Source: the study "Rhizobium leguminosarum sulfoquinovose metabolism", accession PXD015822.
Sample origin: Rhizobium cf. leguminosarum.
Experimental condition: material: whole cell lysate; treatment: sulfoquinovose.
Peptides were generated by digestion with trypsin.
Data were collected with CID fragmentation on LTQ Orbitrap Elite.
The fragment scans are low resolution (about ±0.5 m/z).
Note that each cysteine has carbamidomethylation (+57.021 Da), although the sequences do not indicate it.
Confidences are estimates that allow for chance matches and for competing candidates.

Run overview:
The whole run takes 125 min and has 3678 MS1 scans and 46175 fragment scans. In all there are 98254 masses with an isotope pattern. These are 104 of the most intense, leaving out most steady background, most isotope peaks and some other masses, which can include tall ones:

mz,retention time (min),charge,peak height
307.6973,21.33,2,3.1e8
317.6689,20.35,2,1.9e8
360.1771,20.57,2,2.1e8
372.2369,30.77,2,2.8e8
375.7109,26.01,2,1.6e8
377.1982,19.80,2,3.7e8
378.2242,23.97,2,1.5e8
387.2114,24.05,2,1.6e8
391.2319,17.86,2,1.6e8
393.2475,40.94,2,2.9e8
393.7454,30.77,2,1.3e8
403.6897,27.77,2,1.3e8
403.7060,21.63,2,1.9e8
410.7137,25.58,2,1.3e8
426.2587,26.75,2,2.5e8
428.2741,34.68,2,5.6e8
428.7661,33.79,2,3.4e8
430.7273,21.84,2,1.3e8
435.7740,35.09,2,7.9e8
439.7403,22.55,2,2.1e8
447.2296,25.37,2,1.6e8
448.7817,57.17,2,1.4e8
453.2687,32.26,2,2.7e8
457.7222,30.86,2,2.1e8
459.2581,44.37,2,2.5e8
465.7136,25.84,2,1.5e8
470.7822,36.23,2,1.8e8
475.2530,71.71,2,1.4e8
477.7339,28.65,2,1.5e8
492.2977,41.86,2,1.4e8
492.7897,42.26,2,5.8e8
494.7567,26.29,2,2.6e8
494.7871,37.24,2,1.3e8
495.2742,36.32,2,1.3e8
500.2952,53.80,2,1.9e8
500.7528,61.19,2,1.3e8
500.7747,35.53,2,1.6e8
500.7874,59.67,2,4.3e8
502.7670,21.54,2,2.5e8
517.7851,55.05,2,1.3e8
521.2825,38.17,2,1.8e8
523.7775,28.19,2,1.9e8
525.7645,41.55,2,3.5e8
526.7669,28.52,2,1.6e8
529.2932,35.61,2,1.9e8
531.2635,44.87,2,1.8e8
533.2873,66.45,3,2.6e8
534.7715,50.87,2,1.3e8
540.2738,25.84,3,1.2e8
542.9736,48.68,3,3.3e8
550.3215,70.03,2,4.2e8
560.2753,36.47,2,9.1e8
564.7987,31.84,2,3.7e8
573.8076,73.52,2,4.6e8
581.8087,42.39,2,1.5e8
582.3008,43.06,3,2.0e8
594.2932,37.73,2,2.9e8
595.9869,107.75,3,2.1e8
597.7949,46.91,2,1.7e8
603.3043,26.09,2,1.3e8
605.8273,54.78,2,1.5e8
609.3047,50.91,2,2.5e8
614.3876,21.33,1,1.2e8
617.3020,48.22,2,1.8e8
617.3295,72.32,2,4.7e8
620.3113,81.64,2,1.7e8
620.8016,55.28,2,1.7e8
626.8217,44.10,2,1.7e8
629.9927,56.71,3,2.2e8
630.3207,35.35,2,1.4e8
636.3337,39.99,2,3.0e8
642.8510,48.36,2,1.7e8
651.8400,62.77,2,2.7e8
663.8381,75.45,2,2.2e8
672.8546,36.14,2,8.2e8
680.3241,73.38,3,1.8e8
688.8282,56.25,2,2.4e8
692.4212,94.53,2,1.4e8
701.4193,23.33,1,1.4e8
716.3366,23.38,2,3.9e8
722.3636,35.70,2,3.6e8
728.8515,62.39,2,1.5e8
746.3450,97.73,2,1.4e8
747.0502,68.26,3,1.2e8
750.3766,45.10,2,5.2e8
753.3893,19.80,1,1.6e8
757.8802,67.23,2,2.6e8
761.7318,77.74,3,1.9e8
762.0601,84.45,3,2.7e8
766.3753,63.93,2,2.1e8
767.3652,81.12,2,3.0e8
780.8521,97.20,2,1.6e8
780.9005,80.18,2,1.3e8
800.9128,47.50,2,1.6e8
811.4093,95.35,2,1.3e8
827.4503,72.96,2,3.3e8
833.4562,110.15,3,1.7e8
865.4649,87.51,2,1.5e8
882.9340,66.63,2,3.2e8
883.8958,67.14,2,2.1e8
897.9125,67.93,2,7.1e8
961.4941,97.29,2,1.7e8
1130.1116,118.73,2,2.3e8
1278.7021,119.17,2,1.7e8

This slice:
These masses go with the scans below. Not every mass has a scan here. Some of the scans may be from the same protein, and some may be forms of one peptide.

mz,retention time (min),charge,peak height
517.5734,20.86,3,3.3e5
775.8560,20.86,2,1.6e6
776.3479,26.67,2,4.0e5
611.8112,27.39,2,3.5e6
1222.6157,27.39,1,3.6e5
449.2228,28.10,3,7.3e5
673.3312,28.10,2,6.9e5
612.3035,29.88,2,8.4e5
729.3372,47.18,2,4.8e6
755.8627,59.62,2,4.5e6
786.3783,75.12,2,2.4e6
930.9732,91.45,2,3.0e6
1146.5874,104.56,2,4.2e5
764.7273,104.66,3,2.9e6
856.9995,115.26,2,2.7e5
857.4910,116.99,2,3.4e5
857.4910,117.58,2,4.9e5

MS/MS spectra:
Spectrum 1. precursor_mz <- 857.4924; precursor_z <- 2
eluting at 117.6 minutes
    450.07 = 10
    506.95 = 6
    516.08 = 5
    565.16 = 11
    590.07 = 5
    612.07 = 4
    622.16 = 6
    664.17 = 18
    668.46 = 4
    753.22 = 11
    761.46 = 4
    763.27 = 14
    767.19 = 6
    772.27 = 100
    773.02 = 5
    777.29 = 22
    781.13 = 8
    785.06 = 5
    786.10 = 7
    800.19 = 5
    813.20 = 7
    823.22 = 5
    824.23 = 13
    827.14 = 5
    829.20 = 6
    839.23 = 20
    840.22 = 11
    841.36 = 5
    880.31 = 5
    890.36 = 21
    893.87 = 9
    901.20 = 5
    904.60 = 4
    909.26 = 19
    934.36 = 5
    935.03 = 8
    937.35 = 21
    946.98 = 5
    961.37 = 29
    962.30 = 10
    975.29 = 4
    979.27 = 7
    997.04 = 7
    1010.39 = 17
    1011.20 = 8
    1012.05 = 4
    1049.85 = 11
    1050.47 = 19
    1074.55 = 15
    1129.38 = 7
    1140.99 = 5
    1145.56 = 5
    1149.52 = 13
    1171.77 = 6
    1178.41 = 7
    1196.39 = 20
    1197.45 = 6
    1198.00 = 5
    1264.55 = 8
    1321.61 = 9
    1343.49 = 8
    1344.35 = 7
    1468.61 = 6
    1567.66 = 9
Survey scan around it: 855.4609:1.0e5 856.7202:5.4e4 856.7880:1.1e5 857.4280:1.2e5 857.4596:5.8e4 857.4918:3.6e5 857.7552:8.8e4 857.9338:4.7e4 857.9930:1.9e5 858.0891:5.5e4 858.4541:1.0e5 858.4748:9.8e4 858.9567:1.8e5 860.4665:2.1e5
Marked peaks:
y4	450.07
y5 +N[Deamidated]	565.16
y6 +V	664.17
y7 +I	777.29
y8 +L	890.36
y9 +A	961.37
y10 +I	1074.55
y11 +A	1145.56
y15^2	772.27
b8	753.22
b9 +A	824.23
b10 +L	937.35
b11 +I	1050.47
b12 +V	1149.52
b13 +N[Deamidated]	1264.55
b14 +G	1321.61
b15 +F	1468.61
b16 +V	1567.66
y15-H2O^2	763.27
b7-H2O	622.16
a7	612.07
y9 iso1	962.30
Peptide: GIPTEAAIALIVN[Deamidated]GFVK
Confidence: 98%
Close rivals: none close
Source protein: Fe-S cluster assembly protein SufB (A4U53_18930, A0A179BUX3, Rhizobium leguminosarum)

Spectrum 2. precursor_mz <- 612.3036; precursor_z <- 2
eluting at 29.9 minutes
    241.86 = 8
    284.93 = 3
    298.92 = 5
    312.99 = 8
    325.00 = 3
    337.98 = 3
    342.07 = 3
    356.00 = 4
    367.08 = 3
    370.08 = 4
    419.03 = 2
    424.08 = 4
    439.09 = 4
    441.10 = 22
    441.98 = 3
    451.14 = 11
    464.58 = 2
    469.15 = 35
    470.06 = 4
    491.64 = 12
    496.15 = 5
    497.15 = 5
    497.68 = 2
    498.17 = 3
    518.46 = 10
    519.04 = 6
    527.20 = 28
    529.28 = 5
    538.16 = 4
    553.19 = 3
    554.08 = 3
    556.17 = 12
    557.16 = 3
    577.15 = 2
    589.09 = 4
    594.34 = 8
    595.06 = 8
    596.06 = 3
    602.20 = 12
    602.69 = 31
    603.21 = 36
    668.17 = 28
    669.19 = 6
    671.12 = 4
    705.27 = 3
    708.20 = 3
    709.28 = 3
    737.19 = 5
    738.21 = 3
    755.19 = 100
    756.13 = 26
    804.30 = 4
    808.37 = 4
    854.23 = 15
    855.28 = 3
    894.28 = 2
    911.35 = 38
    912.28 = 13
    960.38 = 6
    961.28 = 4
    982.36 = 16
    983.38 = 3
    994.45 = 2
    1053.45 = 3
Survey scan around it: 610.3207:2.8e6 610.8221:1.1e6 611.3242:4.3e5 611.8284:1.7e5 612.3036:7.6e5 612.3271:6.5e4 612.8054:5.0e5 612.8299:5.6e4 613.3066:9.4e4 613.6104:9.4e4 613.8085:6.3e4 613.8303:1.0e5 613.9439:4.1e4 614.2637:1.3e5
Marked peaks:
y2 +YR	337.98
y3 +T	439.09
y4 +N	553.19
y5 +N[Deamidated]	668.17
y6 +S	755.19
y7 +V	854.23
y8 +G	911.35
y9 +A	982.36
y9^2	491.64
y10 +A	1053.45
y10^2	527.20
b4	312.99
b5 +G	370.08
b6 +V	469.15
b7 +S	556.17
b8 +N[Deamidated]	671.12
y6-H2O	737.19
y8-NH3	894.28
b6-H2O	451.14
b7-H2O	538.16
a5	342.07
a6	441.10
precursor-H2O^2	603.21
b6 iso1	470.06
b7 iso1	557.16
y5 iso1	669.19
y6 iso1	756.13
y7 iso1	855.28
y8 iso1	912.28
y9 iso1	983.38
Peptide: GIAAGVSN[Deamidated]NTYR
Confidence: 70%
Close rivals: GIAAGVSNN[Deamidated]TYR (30%)
Too few site-determining ions to place the modification firmly.
Source protein: Fe-S cluster assembly protein SufB (A4U53_18930, A0A179BUX3, Rhizobium leguminosarum)

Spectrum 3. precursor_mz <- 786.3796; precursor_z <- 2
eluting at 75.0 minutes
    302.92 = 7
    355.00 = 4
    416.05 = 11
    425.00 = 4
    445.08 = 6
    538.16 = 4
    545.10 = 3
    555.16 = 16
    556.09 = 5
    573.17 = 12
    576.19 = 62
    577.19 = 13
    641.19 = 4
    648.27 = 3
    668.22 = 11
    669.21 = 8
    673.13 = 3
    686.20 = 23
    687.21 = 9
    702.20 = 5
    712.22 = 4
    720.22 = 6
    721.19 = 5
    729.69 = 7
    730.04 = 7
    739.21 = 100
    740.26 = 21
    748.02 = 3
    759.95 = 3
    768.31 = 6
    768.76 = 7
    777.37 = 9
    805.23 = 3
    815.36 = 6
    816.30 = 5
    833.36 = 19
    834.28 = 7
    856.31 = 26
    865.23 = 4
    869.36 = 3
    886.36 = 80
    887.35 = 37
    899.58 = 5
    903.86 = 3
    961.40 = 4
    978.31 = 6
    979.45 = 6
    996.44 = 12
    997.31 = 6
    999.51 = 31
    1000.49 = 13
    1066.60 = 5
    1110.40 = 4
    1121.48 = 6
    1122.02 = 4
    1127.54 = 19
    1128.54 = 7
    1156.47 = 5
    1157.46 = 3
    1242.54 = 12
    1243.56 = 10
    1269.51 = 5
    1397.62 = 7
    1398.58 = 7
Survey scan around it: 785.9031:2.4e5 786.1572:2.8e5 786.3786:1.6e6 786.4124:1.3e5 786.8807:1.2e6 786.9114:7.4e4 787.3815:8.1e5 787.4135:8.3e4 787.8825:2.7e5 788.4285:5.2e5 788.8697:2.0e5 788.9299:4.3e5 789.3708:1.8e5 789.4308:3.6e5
Marked peaks:
y3 +LQR	416.05
y4 +C	576.19
y5 +Y	739.21
y6 +F	886.36
y7 +L	999.51
y8 +Q	1127.54
y9 +D	1242.54
b4	445.08
b5 +Q	573.17
b6 +L	686.20
b7 +F	833.36
b8 +Y	996.44
b9 +C	1156.47
b10 +L	1269.51
b11 +Q	1397.62
y6-NH3	869.36
y8-NH3	1110.40
b5-H2O	555.16
b6-H2O	668.22
b7-H2O	815.36
b8-H2O	978.31
b8-NH3	979.45
precursor-H2O^2	777.37
y4 iso1	577.19
b6 iso1	687.21
y5 iso1	740.26
b7 iso1	834.28
y6 iso1	887.35
b8 iso1	997.31
y7 iso1	1000.49
b9 iso1	1157.46
y9 iso1	1243.56
b11 iso1	1398.58
Peptide: ISEDQLFYCLQR
Confidence: 99%
Close rivals: none close
Source protein: Fe-S cluster assembly protein SufB (A4U53_18930, A0A179BUX3, Rhizobium leguminosarum)

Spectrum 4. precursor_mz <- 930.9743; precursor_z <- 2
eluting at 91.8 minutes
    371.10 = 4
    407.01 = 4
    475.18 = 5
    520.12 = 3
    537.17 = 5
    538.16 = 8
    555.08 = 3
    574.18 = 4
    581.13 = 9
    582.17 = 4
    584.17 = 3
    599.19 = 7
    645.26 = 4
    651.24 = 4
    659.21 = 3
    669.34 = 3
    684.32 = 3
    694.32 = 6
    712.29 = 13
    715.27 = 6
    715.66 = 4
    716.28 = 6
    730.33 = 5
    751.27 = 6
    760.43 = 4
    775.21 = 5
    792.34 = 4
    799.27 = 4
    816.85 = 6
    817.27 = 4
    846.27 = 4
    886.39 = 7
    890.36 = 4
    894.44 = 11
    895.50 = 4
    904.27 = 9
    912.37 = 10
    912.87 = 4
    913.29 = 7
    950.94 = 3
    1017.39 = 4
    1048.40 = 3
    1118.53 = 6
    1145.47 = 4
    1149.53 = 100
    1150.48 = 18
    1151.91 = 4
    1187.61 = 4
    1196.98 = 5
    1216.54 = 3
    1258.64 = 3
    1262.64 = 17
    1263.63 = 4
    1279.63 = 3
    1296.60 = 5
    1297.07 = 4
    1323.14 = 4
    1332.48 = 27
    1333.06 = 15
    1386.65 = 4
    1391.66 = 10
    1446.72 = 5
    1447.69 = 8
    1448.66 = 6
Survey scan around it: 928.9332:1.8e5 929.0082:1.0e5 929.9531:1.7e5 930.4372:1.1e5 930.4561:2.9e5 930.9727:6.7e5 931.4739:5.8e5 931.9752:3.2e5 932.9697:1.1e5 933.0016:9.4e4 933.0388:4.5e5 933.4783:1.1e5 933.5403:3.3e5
Marked peaks:
y4	475.18
y5 +V	574.18
y6 +A	645.26
y10	1149.53
y11 +L	1262.64
y12 +E	1391.66
y13^2 +Q	760.43
y14^2 +L	816.85
b5	599.19
b6 +L	712.29
b10	1216.54
b12 +AV	1386.65
b5-H2O	581.13
b6-H2O	694.32
a6	684.32
a8	912.37
y10 iso1	1150.48
y11 iso1	1263.63
Peptide: EVLQELPMEFAVEAQK
Confidence: 99%
Close rivals: none close
Source protein: Fe-S cluster assembly protein SufB (A4U53_18930, A0A179BUX3, Rhizobium leguminosarum)

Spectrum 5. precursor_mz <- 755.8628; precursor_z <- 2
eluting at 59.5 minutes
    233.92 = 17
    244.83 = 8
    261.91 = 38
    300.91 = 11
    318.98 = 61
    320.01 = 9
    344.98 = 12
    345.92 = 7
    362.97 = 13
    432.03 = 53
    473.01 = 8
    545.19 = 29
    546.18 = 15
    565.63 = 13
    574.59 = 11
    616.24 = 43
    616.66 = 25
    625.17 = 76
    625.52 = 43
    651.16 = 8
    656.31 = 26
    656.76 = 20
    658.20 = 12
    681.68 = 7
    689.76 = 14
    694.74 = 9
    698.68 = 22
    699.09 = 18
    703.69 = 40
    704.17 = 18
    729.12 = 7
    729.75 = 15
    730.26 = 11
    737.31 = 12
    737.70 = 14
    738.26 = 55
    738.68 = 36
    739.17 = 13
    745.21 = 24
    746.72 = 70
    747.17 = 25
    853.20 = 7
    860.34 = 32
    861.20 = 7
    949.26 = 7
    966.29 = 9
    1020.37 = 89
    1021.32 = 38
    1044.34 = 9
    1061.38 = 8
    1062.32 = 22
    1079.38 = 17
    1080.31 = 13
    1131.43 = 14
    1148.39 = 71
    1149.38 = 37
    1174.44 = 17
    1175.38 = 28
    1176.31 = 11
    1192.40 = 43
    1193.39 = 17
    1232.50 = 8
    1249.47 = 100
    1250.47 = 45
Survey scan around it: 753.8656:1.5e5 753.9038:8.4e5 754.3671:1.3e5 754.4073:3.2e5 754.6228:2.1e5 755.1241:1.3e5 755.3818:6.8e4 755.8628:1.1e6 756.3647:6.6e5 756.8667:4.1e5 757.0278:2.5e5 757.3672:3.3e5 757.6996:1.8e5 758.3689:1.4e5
Marked peaks:
y3 +GDK	318.98
y4 +I	432.03
y5 +L	545.19
y6 +L	658.20
y7 +S	745.21
y8 +D	860.34
y9 +C	1020.37
y10 +Q	1148.39
y10^2	574.59
y11 +T	1249.47
y11^2	625.17
y12^2 +F	698.68
b3 +NFT	362.97
b5 +QC	651.16
b7 +DS	853.20
b8 +L	966.29
b9 +L	1079.38
b10 +I	1192.40
y3-H2O	300.91
b3-H2O	344.98
b4-H2O	473.01
b8-NH3	949.26
b9-H2O	1061.38
b9-NH3	1062.32
b10-H2O	1174.44
b10-NH3	1175.38
a2	233.92
b2 or y2	261.91
precursor-H2O^2	746.72
y8 iso1	861.20
y9 iso1	1021.32
b9 iso1	1080.31
y10 iso1	1149.38
b10-NH3 iso1	1176.31
b10 iso1	1193.39
y11 iso1	1250.47
Peptide: NFTQCDSLLIGDK
Confidence: 99%
Close rivals: none close
Source protein: Fe-S cluster assembly protein SufB (A4U53_18930, A0A179BUX3, Rhizobium leguminosarum)

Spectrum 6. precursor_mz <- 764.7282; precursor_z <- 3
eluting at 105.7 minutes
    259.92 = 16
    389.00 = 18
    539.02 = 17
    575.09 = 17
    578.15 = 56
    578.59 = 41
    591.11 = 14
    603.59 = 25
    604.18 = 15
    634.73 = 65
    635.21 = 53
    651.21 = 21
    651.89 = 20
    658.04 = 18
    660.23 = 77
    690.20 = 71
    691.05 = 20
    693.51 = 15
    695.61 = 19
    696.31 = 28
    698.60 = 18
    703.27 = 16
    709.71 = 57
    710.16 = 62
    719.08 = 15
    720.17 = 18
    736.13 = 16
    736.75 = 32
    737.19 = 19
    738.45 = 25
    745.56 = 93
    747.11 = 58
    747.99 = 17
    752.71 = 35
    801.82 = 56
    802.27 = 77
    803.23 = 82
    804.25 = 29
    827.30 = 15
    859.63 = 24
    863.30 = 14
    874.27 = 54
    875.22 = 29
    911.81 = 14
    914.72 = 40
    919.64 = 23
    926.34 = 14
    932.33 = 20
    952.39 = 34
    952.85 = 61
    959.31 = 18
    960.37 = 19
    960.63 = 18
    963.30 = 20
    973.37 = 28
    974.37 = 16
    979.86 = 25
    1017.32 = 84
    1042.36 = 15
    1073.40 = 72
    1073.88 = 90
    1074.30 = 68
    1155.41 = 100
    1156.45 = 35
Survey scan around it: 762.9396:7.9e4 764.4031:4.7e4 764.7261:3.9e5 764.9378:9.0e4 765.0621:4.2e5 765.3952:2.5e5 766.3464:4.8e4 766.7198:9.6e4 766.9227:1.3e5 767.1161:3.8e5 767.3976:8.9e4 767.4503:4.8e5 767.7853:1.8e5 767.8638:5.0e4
Marked peaks:
y2 +IK	259.92
y3 +E	389.00
y5 +DA	575.09
y6 +D	690.20
y7 +L	803.23
y8 +A	874.27
y9 +V	973.37
y12^2 +VEL	658.04
b6	737.19
b10^2	539.02
b11^2 +E	603.59
b12^2 +L	660.23
b13^2 +V	710.16
b14^2 +A	745.56
b15^2 +L	802.27
b16^2 +D	859.63
b18^2 +DA	952.85
b19^2 +E	1017.32
b20^2 +I	1073.88
b6-H2O	719.08
b6-NH3	720.17
b9-H2O	960.37
b12-H2O^2	651.21
y6 iso1	691.05
y7 iso1	804.25
y8 iso1	875.22
y9 iso1	974.37
Peptide: DENQLHAAVVELVALDDAEIK
Confidence: 99%
Close rivals: none close
Source protein: Fe-S cluster assembly protein SufB (A4U53_18930, A0A179BUX3, Rhizobium leguminosarum)

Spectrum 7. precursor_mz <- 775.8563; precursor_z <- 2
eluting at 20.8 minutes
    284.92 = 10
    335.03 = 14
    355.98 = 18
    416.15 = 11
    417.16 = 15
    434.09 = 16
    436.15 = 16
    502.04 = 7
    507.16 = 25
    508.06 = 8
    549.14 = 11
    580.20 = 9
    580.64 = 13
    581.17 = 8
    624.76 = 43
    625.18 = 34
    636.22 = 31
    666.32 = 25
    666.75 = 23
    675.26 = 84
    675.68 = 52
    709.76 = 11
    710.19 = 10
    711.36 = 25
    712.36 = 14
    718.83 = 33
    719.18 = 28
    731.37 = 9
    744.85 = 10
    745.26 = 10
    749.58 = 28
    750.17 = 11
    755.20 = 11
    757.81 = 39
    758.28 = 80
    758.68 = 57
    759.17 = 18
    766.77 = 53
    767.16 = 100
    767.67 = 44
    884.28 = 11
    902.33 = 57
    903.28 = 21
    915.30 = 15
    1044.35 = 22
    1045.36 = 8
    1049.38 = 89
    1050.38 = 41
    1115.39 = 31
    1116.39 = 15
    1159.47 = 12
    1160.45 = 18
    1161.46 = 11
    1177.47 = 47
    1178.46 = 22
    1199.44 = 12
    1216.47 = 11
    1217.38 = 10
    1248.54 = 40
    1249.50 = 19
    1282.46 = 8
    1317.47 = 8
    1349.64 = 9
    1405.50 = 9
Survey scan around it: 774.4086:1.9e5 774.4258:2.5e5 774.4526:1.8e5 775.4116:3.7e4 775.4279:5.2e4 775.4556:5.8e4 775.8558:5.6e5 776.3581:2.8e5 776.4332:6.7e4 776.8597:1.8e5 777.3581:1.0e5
Marked peaks:
y3 +TSK	335.03
y4 +T	436.15
y5 +A	507.16
y6 +E	636.22
y8 +EH	902.33
y9 +F	1049.38
y10 +Q	1177.47
y11 +A	1248.54
y11^2	624.76
y12 +T	1349.64
y12^2	675.26
y13^2 +S	718.83
b5	502.04
b8 +FEH	915.30
b9 +E	1044.35
b10 +A	1115.39
b11 +T	1216.47
b12 +T	1317.47
y10-H2O	1159.47
y10-NH3	1160.45
b4-H2O	355.98
b11-NH3	1199.44
precursor-H2O^2	767.16
y5 iso1	508.06
y8 iso1	903.28
b9 iso1	1045.36
y9 iso1	1050.38
b10 iso1	1116.39
y10-NH3 iso1	1161.46
y10 iso1	1178.46
b11 iso1	1217.38
y11 iso1	1249.50
Peptide: NSTAQFEHEATTSK
Confidence: 99%
Close rivals: none close
Source protein: Fe-S cluster assembly protein SufB (A4U53_18930, A0A179BUX3, Rhizobium leguminosarum)

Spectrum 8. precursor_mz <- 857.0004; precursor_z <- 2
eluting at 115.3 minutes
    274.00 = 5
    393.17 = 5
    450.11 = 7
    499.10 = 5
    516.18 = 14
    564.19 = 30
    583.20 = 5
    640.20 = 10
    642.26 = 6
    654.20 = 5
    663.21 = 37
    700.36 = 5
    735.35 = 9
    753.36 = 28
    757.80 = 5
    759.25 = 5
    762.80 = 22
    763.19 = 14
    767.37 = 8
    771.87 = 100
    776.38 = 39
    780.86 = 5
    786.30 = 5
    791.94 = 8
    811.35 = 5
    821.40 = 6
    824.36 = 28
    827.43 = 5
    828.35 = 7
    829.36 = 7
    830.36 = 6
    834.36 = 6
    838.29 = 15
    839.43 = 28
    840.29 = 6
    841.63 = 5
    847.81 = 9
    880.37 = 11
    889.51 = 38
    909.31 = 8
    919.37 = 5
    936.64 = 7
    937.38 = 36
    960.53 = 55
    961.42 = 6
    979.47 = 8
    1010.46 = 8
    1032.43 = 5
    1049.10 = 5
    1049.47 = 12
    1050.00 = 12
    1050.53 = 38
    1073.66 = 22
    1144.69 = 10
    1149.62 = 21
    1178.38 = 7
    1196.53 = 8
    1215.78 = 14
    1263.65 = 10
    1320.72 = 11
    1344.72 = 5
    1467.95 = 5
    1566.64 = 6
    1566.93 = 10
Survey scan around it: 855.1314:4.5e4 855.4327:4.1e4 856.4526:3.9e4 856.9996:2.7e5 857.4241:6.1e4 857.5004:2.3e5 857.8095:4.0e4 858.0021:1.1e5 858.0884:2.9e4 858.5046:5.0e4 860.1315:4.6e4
Compared with scan 1, the neutral mass is about 0.98 Da lighter. The peaks in common include scan 1's b8, b9, b10, b11, b12, y4 and y15^2.
Marked peaks:
y3 +FVK	393.17
y4 +G	450.11
y5 +N	564.19
y6 +V	663.21
y7 +I	776.38
y8 +L	889.51
y9 +A	960.53
y10 +I	1073.66
y11 +A	1144.69
y12 +A	1215.78
y13 +E	1344.72
y15^2 +PT	771.87
y16^2 +I	828.35
b7	640.20
b8 +I	753.36
b9 +A	824.36
b10 +L	937.38
b11 +I	1050.53
b12 +V	1149.62
b13 +N	1263.65
b14 +G	1320.72
b15 +F	1467.95
b16 +V	1566.93
b8-H2O	735.35
b10-H2O	919.37
b11-H2O	1032.43
precursor-H2O^2	847.81
y9 iso1	961.42
Peptide: GIPTEAAIALIVNGFVK
Confidence: 99%
Close rivals: none close
Source protein: Fe-S cluster assembly protein SufB (A4U53_18930, A0A179BUX3, Rhizobium leguminosarum)

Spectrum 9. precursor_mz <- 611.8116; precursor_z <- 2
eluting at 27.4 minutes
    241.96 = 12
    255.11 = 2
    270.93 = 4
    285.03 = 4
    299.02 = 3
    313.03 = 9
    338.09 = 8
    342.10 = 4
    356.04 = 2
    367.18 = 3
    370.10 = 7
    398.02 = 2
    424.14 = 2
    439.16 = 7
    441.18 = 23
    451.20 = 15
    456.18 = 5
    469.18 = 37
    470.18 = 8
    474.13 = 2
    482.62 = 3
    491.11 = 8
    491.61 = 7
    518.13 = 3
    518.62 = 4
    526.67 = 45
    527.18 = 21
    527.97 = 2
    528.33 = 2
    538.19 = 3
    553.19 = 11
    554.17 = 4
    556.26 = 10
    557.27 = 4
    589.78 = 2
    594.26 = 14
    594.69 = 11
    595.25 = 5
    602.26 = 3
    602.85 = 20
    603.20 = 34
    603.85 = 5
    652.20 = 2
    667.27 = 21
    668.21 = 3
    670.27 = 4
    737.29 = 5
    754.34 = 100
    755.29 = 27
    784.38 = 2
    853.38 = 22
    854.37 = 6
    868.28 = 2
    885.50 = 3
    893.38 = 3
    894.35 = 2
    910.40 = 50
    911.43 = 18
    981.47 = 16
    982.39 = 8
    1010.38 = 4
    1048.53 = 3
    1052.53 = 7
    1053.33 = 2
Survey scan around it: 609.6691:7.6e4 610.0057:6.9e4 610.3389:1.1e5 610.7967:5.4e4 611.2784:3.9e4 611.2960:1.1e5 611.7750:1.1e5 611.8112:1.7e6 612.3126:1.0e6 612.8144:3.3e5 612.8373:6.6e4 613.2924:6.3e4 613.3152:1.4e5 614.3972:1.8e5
Marked peaks:
y2 +YR	338.09
y3 +T	439.16
y4 +N	553.19
y5 +N	667.27
y6 +S	754.34
y7 +V	853.38
y8 +G	910.40
y9 +A	981.47
y9^2	491.11
y10 +A	1052.53
y10^2	526.67
b3 +GIA	241.96
b4 +A	313.03
b5 +G	370.10
b6 +V	469.18
b7 +S	556.26
b8 +N	670.27
b9 +N	784.38
b10 +T	885.50
b11 +Y	1048.53
y6-NH3	737.29
y8-NH3	893.38
b6-H2O	451.20
b7-H2O	538.19
b8-H2O	652.20
b10-NH3	868.28
a5	342.10
precursor-H2O^2	603.20
b6 iso1	470.18
y4 iso1	554.17
b7 iso1	557.27
y5 iso1	668.21
y6 iso1	755.29
y7 iso1	854.37
y8 iso1	911.43
y9 iso1	982.39
Peptide: GIAAGVSNNTYR
Confidence: 99%
Close rivals: none close
Source protein: Fe-S cluster assembly protein SufB (A4U53_18930, A0A179BUX3, Rhizobium leguminosarum)

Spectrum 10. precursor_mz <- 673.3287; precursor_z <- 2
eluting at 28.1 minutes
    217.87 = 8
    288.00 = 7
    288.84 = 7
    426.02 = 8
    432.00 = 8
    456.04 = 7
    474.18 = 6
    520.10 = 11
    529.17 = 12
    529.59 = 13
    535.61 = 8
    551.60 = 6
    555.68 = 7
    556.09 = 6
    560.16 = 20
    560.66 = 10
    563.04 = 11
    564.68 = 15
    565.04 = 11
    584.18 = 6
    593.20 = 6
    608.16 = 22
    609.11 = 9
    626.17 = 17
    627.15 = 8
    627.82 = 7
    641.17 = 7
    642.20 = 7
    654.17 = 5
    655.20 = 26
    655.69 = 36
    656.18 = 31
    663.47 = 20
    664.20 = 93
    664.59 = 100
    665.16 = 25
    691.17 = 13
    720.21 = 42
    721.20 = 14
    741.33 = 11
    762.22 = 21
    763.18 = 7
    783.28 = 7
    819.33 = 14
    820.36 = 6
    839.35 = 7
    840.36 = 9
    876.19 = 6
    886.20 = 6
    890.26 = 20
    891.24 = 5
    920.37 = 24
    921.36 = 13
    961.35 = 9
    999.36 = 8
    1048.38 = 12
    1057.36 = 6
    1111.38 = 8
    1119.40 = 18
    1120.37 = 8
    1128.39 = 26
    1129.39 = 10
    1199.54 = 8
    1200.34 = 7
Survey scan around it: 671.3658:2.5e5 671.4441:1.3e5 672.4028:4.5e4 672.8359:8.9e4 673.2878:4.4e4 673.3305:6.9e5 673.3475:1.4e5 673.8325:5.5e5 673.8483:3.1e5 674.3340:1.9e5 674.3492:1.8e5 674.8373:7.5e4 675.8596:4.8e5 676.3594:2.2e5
Marked peaks:
y6	720.21
y7 +V	819.33
y8 +T	920.37
y9 +H	1057.36
y9^2	529.17
y11^2 +GA	593.20
b2 +CG	217.87
b4 +AH	426.02
b6 +TV	626.17
b8 +PY	886.20
b9 +I	999.36
b11 +EA	1199.54
y11-H2O^2	584.18
b6-H2O	608.16
y10^2 or b10^2	564.68
y10-NH3 or b10-NH3	1111.38
b10 or y10	1128.39
precursor-H2O^2	664.59
b6-H2O iso1	609.11
b6 iso1	627.15
y6 iso1	721.20
y7 iso1	820.36
y8 iso1	921.36
Peptide: CGAHTVPYIEAK
Confidence: 99%
Close rivals: none close
Source protein: Fe-S cluster assembly protein SufB (A4U53_18930, A0A179BUX3, Rhizobium leguminosarum)

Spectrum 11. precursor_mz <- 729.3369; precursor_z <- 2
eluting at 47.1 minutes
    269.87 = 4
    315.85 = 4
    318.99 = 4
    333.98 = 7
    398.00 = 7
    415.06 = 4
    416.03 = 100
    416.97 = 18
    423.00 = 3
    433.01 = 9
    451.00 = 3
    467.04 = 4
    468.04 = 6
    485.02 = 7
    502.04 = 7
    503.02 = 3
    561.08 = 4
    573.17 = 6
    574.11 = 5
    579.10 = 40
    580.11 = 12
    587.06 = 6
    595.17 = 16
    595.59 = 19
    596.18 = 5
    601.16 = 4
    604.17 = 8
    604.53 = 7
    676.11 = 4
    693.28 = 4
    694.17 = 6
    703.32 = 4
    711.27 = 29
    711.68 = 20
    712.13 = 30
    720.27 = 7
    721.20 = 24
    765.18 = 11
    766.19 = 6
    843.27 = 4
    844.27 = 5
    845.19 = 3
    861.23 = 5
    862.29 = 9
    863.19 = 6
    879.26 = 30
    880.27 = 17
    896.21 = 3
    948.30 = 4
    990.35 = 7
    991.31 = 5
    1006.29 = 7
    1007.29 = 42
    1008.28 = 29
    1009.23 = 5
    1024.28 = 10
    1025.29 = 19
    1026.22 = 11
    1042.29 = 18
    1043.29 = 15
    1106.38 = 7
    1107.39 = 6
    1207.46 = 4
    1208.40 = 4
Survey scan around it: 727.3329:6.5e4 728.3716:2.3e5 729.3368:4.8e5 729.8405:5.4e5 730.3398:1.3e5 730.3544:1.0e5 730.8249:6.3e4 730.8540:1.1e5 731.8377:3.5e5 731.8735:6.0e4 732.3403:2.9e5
Marked peaks:
y3 +GDK	318.99
y4 +P	416.03
y6 +WY	765.18
y7 +N	879.26
y8 +Q	1007.29
y9 +V	1106.38
y10 +T	1207.46
y10^2	604.17
b4	451.00
b6 +QN	693.28
b8 +WY	1042.29
y4-H2O	398.00
y8-NH3	990.35
y10-H2O^2	595.17
b3-H2O	333.98
b4-H2O	433.01
b6-NH3	676.11
b8-H2O	1024.28
b8-NH3	1025.29
a4	423.00
y5 or b5	579.10
b7-NH3 or y7-NH3	862.29
precursor-H2O^2	720.27
precursor-NH3^2	721.20
y4 iso1	416.97
y6 iso1	766.19
y7 iso1	880.27
y8-NH3 iso1	991.31
y8 iso1	1008.28
b8-NH3 iso1	1026.22
b8 iso1	1043.29
y9 iso1	1107.39
Peptide: YSTVQNWYPGDK
Confidence: 99%
Close rivals: none close
Source protein: Fe-S cluster assembly protein SufB (A4U53_18930, A0A179BUX3, Rhizobium leguminosarum)

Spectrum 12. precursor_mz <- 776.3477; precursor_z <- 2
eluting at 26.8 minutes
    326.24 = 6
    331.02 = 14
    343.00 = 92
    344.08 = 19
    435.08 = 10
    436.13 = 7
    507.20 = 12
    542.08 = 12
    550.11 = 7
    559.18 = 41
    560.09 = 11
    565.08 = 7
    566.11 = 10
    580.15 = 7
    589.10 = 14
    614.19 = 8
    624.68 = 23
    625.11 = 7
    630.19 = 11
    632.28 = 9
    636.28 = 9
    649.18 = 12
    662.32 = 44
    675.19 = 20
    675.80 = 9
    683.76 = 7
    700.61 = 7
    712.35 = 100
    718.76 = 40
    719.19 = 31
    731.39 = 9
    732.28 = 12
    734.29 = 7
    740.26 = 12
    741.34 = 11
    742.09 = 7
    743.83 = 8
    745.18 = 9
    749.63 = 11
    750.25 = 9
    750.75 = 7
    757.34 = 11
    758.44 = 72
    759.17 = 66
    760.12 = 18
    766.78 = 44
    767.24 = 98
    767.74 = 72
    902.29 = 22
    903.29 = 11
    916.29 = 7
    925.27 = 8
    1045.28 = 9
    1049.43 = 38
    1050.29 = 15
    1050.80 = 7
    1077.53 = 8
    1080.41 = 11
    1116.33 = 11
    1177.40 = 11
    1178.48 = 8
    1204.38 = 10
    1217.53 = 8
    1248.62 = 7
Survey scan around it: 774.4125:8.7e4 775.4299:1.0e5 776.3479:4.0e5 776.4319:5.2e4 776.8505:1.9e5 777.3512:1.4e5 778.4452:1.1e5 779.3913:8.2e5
Relative to scan 7, the neutral mass is about 0.98 Da heavier. The peaks in common include that scan's y6, y8, y9, y10, y11, y11^2, y12^2 and y13^2.
Marked peaks:
y5	507.20
y6 +E	636.28
y8 +EH	902.29
y9 +F	1049.43
y10 +Q	1177.40
y11 +A	1248.62
y11^2	624.68
y12^2 +T	675.19
y13^2 +S	718.76
b8	916.29
b9 +E	1045.28
b10 +A	1116.33
b11 +T	1217.53
y10-H2O^2	580.15
b6-H2O	632.28
precursor-H2O^2	767.24
y8 iso1	903.29
y9 iso1	1050.29
y10 iso1	1178.48
Peptide: N[Deamidated]STAQFEHEATTSK
Confidence: 98%
Close rivals: none close
Source protein: Fe-S cluster assembly protein SufB (A4U53_18930, A0A179BUX3, Rhizobium leguminosarum)

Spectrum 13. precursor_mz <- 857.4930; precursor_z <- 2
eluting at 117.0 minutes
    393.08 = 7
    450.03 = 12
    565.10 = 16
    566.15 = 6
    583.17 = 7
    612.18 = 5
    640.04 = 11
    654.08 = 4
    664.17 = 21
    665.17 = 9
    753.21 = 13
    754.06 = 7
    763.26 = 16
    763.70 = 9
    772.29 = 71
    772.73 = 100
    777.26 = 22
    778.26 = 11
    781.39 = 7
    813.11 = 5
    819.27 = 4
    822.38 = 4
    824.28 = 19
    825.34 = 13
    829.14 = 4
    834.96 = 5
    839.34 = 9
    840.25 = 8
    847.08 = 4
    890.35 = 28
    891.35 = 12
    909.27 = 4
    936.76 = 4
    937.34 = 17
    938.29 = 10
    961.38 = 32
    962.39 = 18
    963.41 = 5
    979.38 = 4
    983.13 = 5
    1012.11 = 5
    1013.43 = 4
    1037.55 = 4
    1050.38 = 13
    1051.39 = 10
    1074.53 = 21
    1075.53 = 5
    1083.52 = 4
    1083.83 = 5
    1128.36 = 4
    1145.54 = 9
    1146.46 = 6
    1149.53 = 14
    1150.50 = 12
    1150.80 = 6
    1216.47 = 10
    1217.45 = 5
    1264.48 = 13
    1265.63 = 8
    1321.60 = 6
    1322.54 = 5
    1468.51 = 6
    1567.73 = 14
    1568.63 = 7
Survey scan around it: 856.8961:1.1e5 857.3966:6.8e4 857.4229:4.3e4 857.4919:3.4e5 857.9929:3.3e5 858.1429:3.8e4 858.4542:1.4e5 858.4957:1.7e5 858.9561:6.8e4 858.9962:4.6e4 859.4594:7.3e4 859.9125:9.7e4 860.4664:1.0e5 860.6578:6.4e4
Same precursor as scan 1. Recurring here: scan 1's y5, y6, y7, y8, y9, y10, y11 and y15^2.
Marked peaks:
y3 +FVK	393.08
y4 +G	450.03
y5 +N[Deamidated]	565.10
y6 +V	664.17
y7 +I	777.26
y8 +L	890.35
y9 +A	961.38
y10 +I	1074.53
y11 +A	1145.54
y12 +A	1216.47
y15^2 +PTE	772.73
b7	640.04
b8 +I	753.21
b9 +A	824.28
b10 +L	937.34
b11 +I	1050.38
b12 +V	1149.53
b13 +N[Deamidated]	1264.48
b14 +G	1321.60
b15 +F	1468.51
b16 +V	1567.73
y15-H2O^2	763.26
a7	612.18
a10	909.27
y5 iso1	566.15
y6 iso1	665.17
b8 iso1	754.06
y7 iso1	778.26
b9 iso1	825.34
y8 iso1	891.35
b10 iso1	938.29
y9 iso1	962.39
b11 iso1	1051.39
y10 iso1	1075.53
y11 iso1	1146.46
b12 iso1	1150.50
y12 iso1	1217.45
b13 iso1	1265.63
b14 iso1	1322.54
b16 iso1	1568.63
Peptide: GIPTEAAIALIVN[Deamidated]GFVK
Confidence: 98%
Close rivals: none close
Source protein: Fe-S cluster assembly protein SufB (A4U53_18930, A0A179BUX3, Rhizobium leguminosarum)

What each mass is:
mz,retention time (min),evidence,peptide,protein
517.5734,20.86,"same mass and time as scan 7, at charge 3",NSTAQFEHEATTSK,Fe-S cluster assembly protein SufB (A0A179BUX3)
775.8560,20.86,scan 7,NSTAQFEHEATTSK,Fe-S cluster assembly protein SufB (A0A179BUX3)
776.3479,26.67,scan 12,N[Deamidated]STAQFEHEATTSK,Fe-S cluster assembly protein SufB (A0A179BUX3)
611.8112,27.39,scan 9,GIAAGVSNNTYR,Fe-S cluster assembly protein SufB (A0A179BUX3)
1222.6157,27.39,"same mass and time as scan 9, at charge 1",GIAAGVSNNTYR,Fe-S cluster assembly protein SufB (A0A179BUX3)
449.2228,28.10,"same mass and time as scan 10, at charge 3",CGAHTVPYIEAK,Fe-S cluster assembly protein SufB (A0A179BUX3)
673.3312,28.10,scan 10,CGAHTVPYIEAK,Fe-S cluster assembly protein SufB (A0A179BUX3)
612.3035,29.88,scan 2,GIAAGVSN[Deamidated]NTYR (site uncertain),Fe-S cluster assembly protein SufB (A0A179BUX3)
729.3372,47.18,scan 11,YSTVQNWYPGDK,Fe-S cluster assembly protein SufB (A0A179BUX3)
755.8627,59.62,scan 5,NFTQCDSLLIGDK,Fe-S cluster assembly protein SufB (A0A179BUX3)
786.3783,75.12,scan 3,ISEDQLFYCLQR,Fe-S cluster assembly protein SufB (A0A179BUX3)
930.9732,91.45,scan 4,EVLQELPMEFAVEAQK,Fe-S cluster assembly protein SufB (A0A179BUX3)
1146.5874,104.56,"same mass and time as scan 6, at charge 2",DENQLHAAVVELVALDDAEIK,Fe-S cluster assembly protein SufB (A0A179BUX3)
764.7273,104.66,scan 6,DENQLHAAVVELVALDDAEIK,Fe-S cluster assembly protein SufB (A0A179BUX3)
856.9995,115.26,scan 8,GIPTEAAIALIVNGFVK,Fe-S cluster assembly protein SufB (A0A179BUX3)
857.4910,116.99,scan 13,GIPTEAAIALIVN[Deamidated]GFVK,Fe-S cluster assembly protein SufB (A0A179BUX3)
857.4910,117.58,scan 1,GIPTEAAIALIVN[Deamidated]GFVK,Fe-S cluster assembly protein SufB (A0A179BUX3)

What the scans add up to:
- Scans 1, 2, 3, 4, 5, 6, 7, 8, 9, 10, 11, 12 and 13: 9 peptides of Fe-S cluster assembly protein SufB (A4U53_18930, A0A179BUX3, Rhizobium leguminosarum). These scans cover residues 253-285, 370-381 and 395-478 of its 489 residues.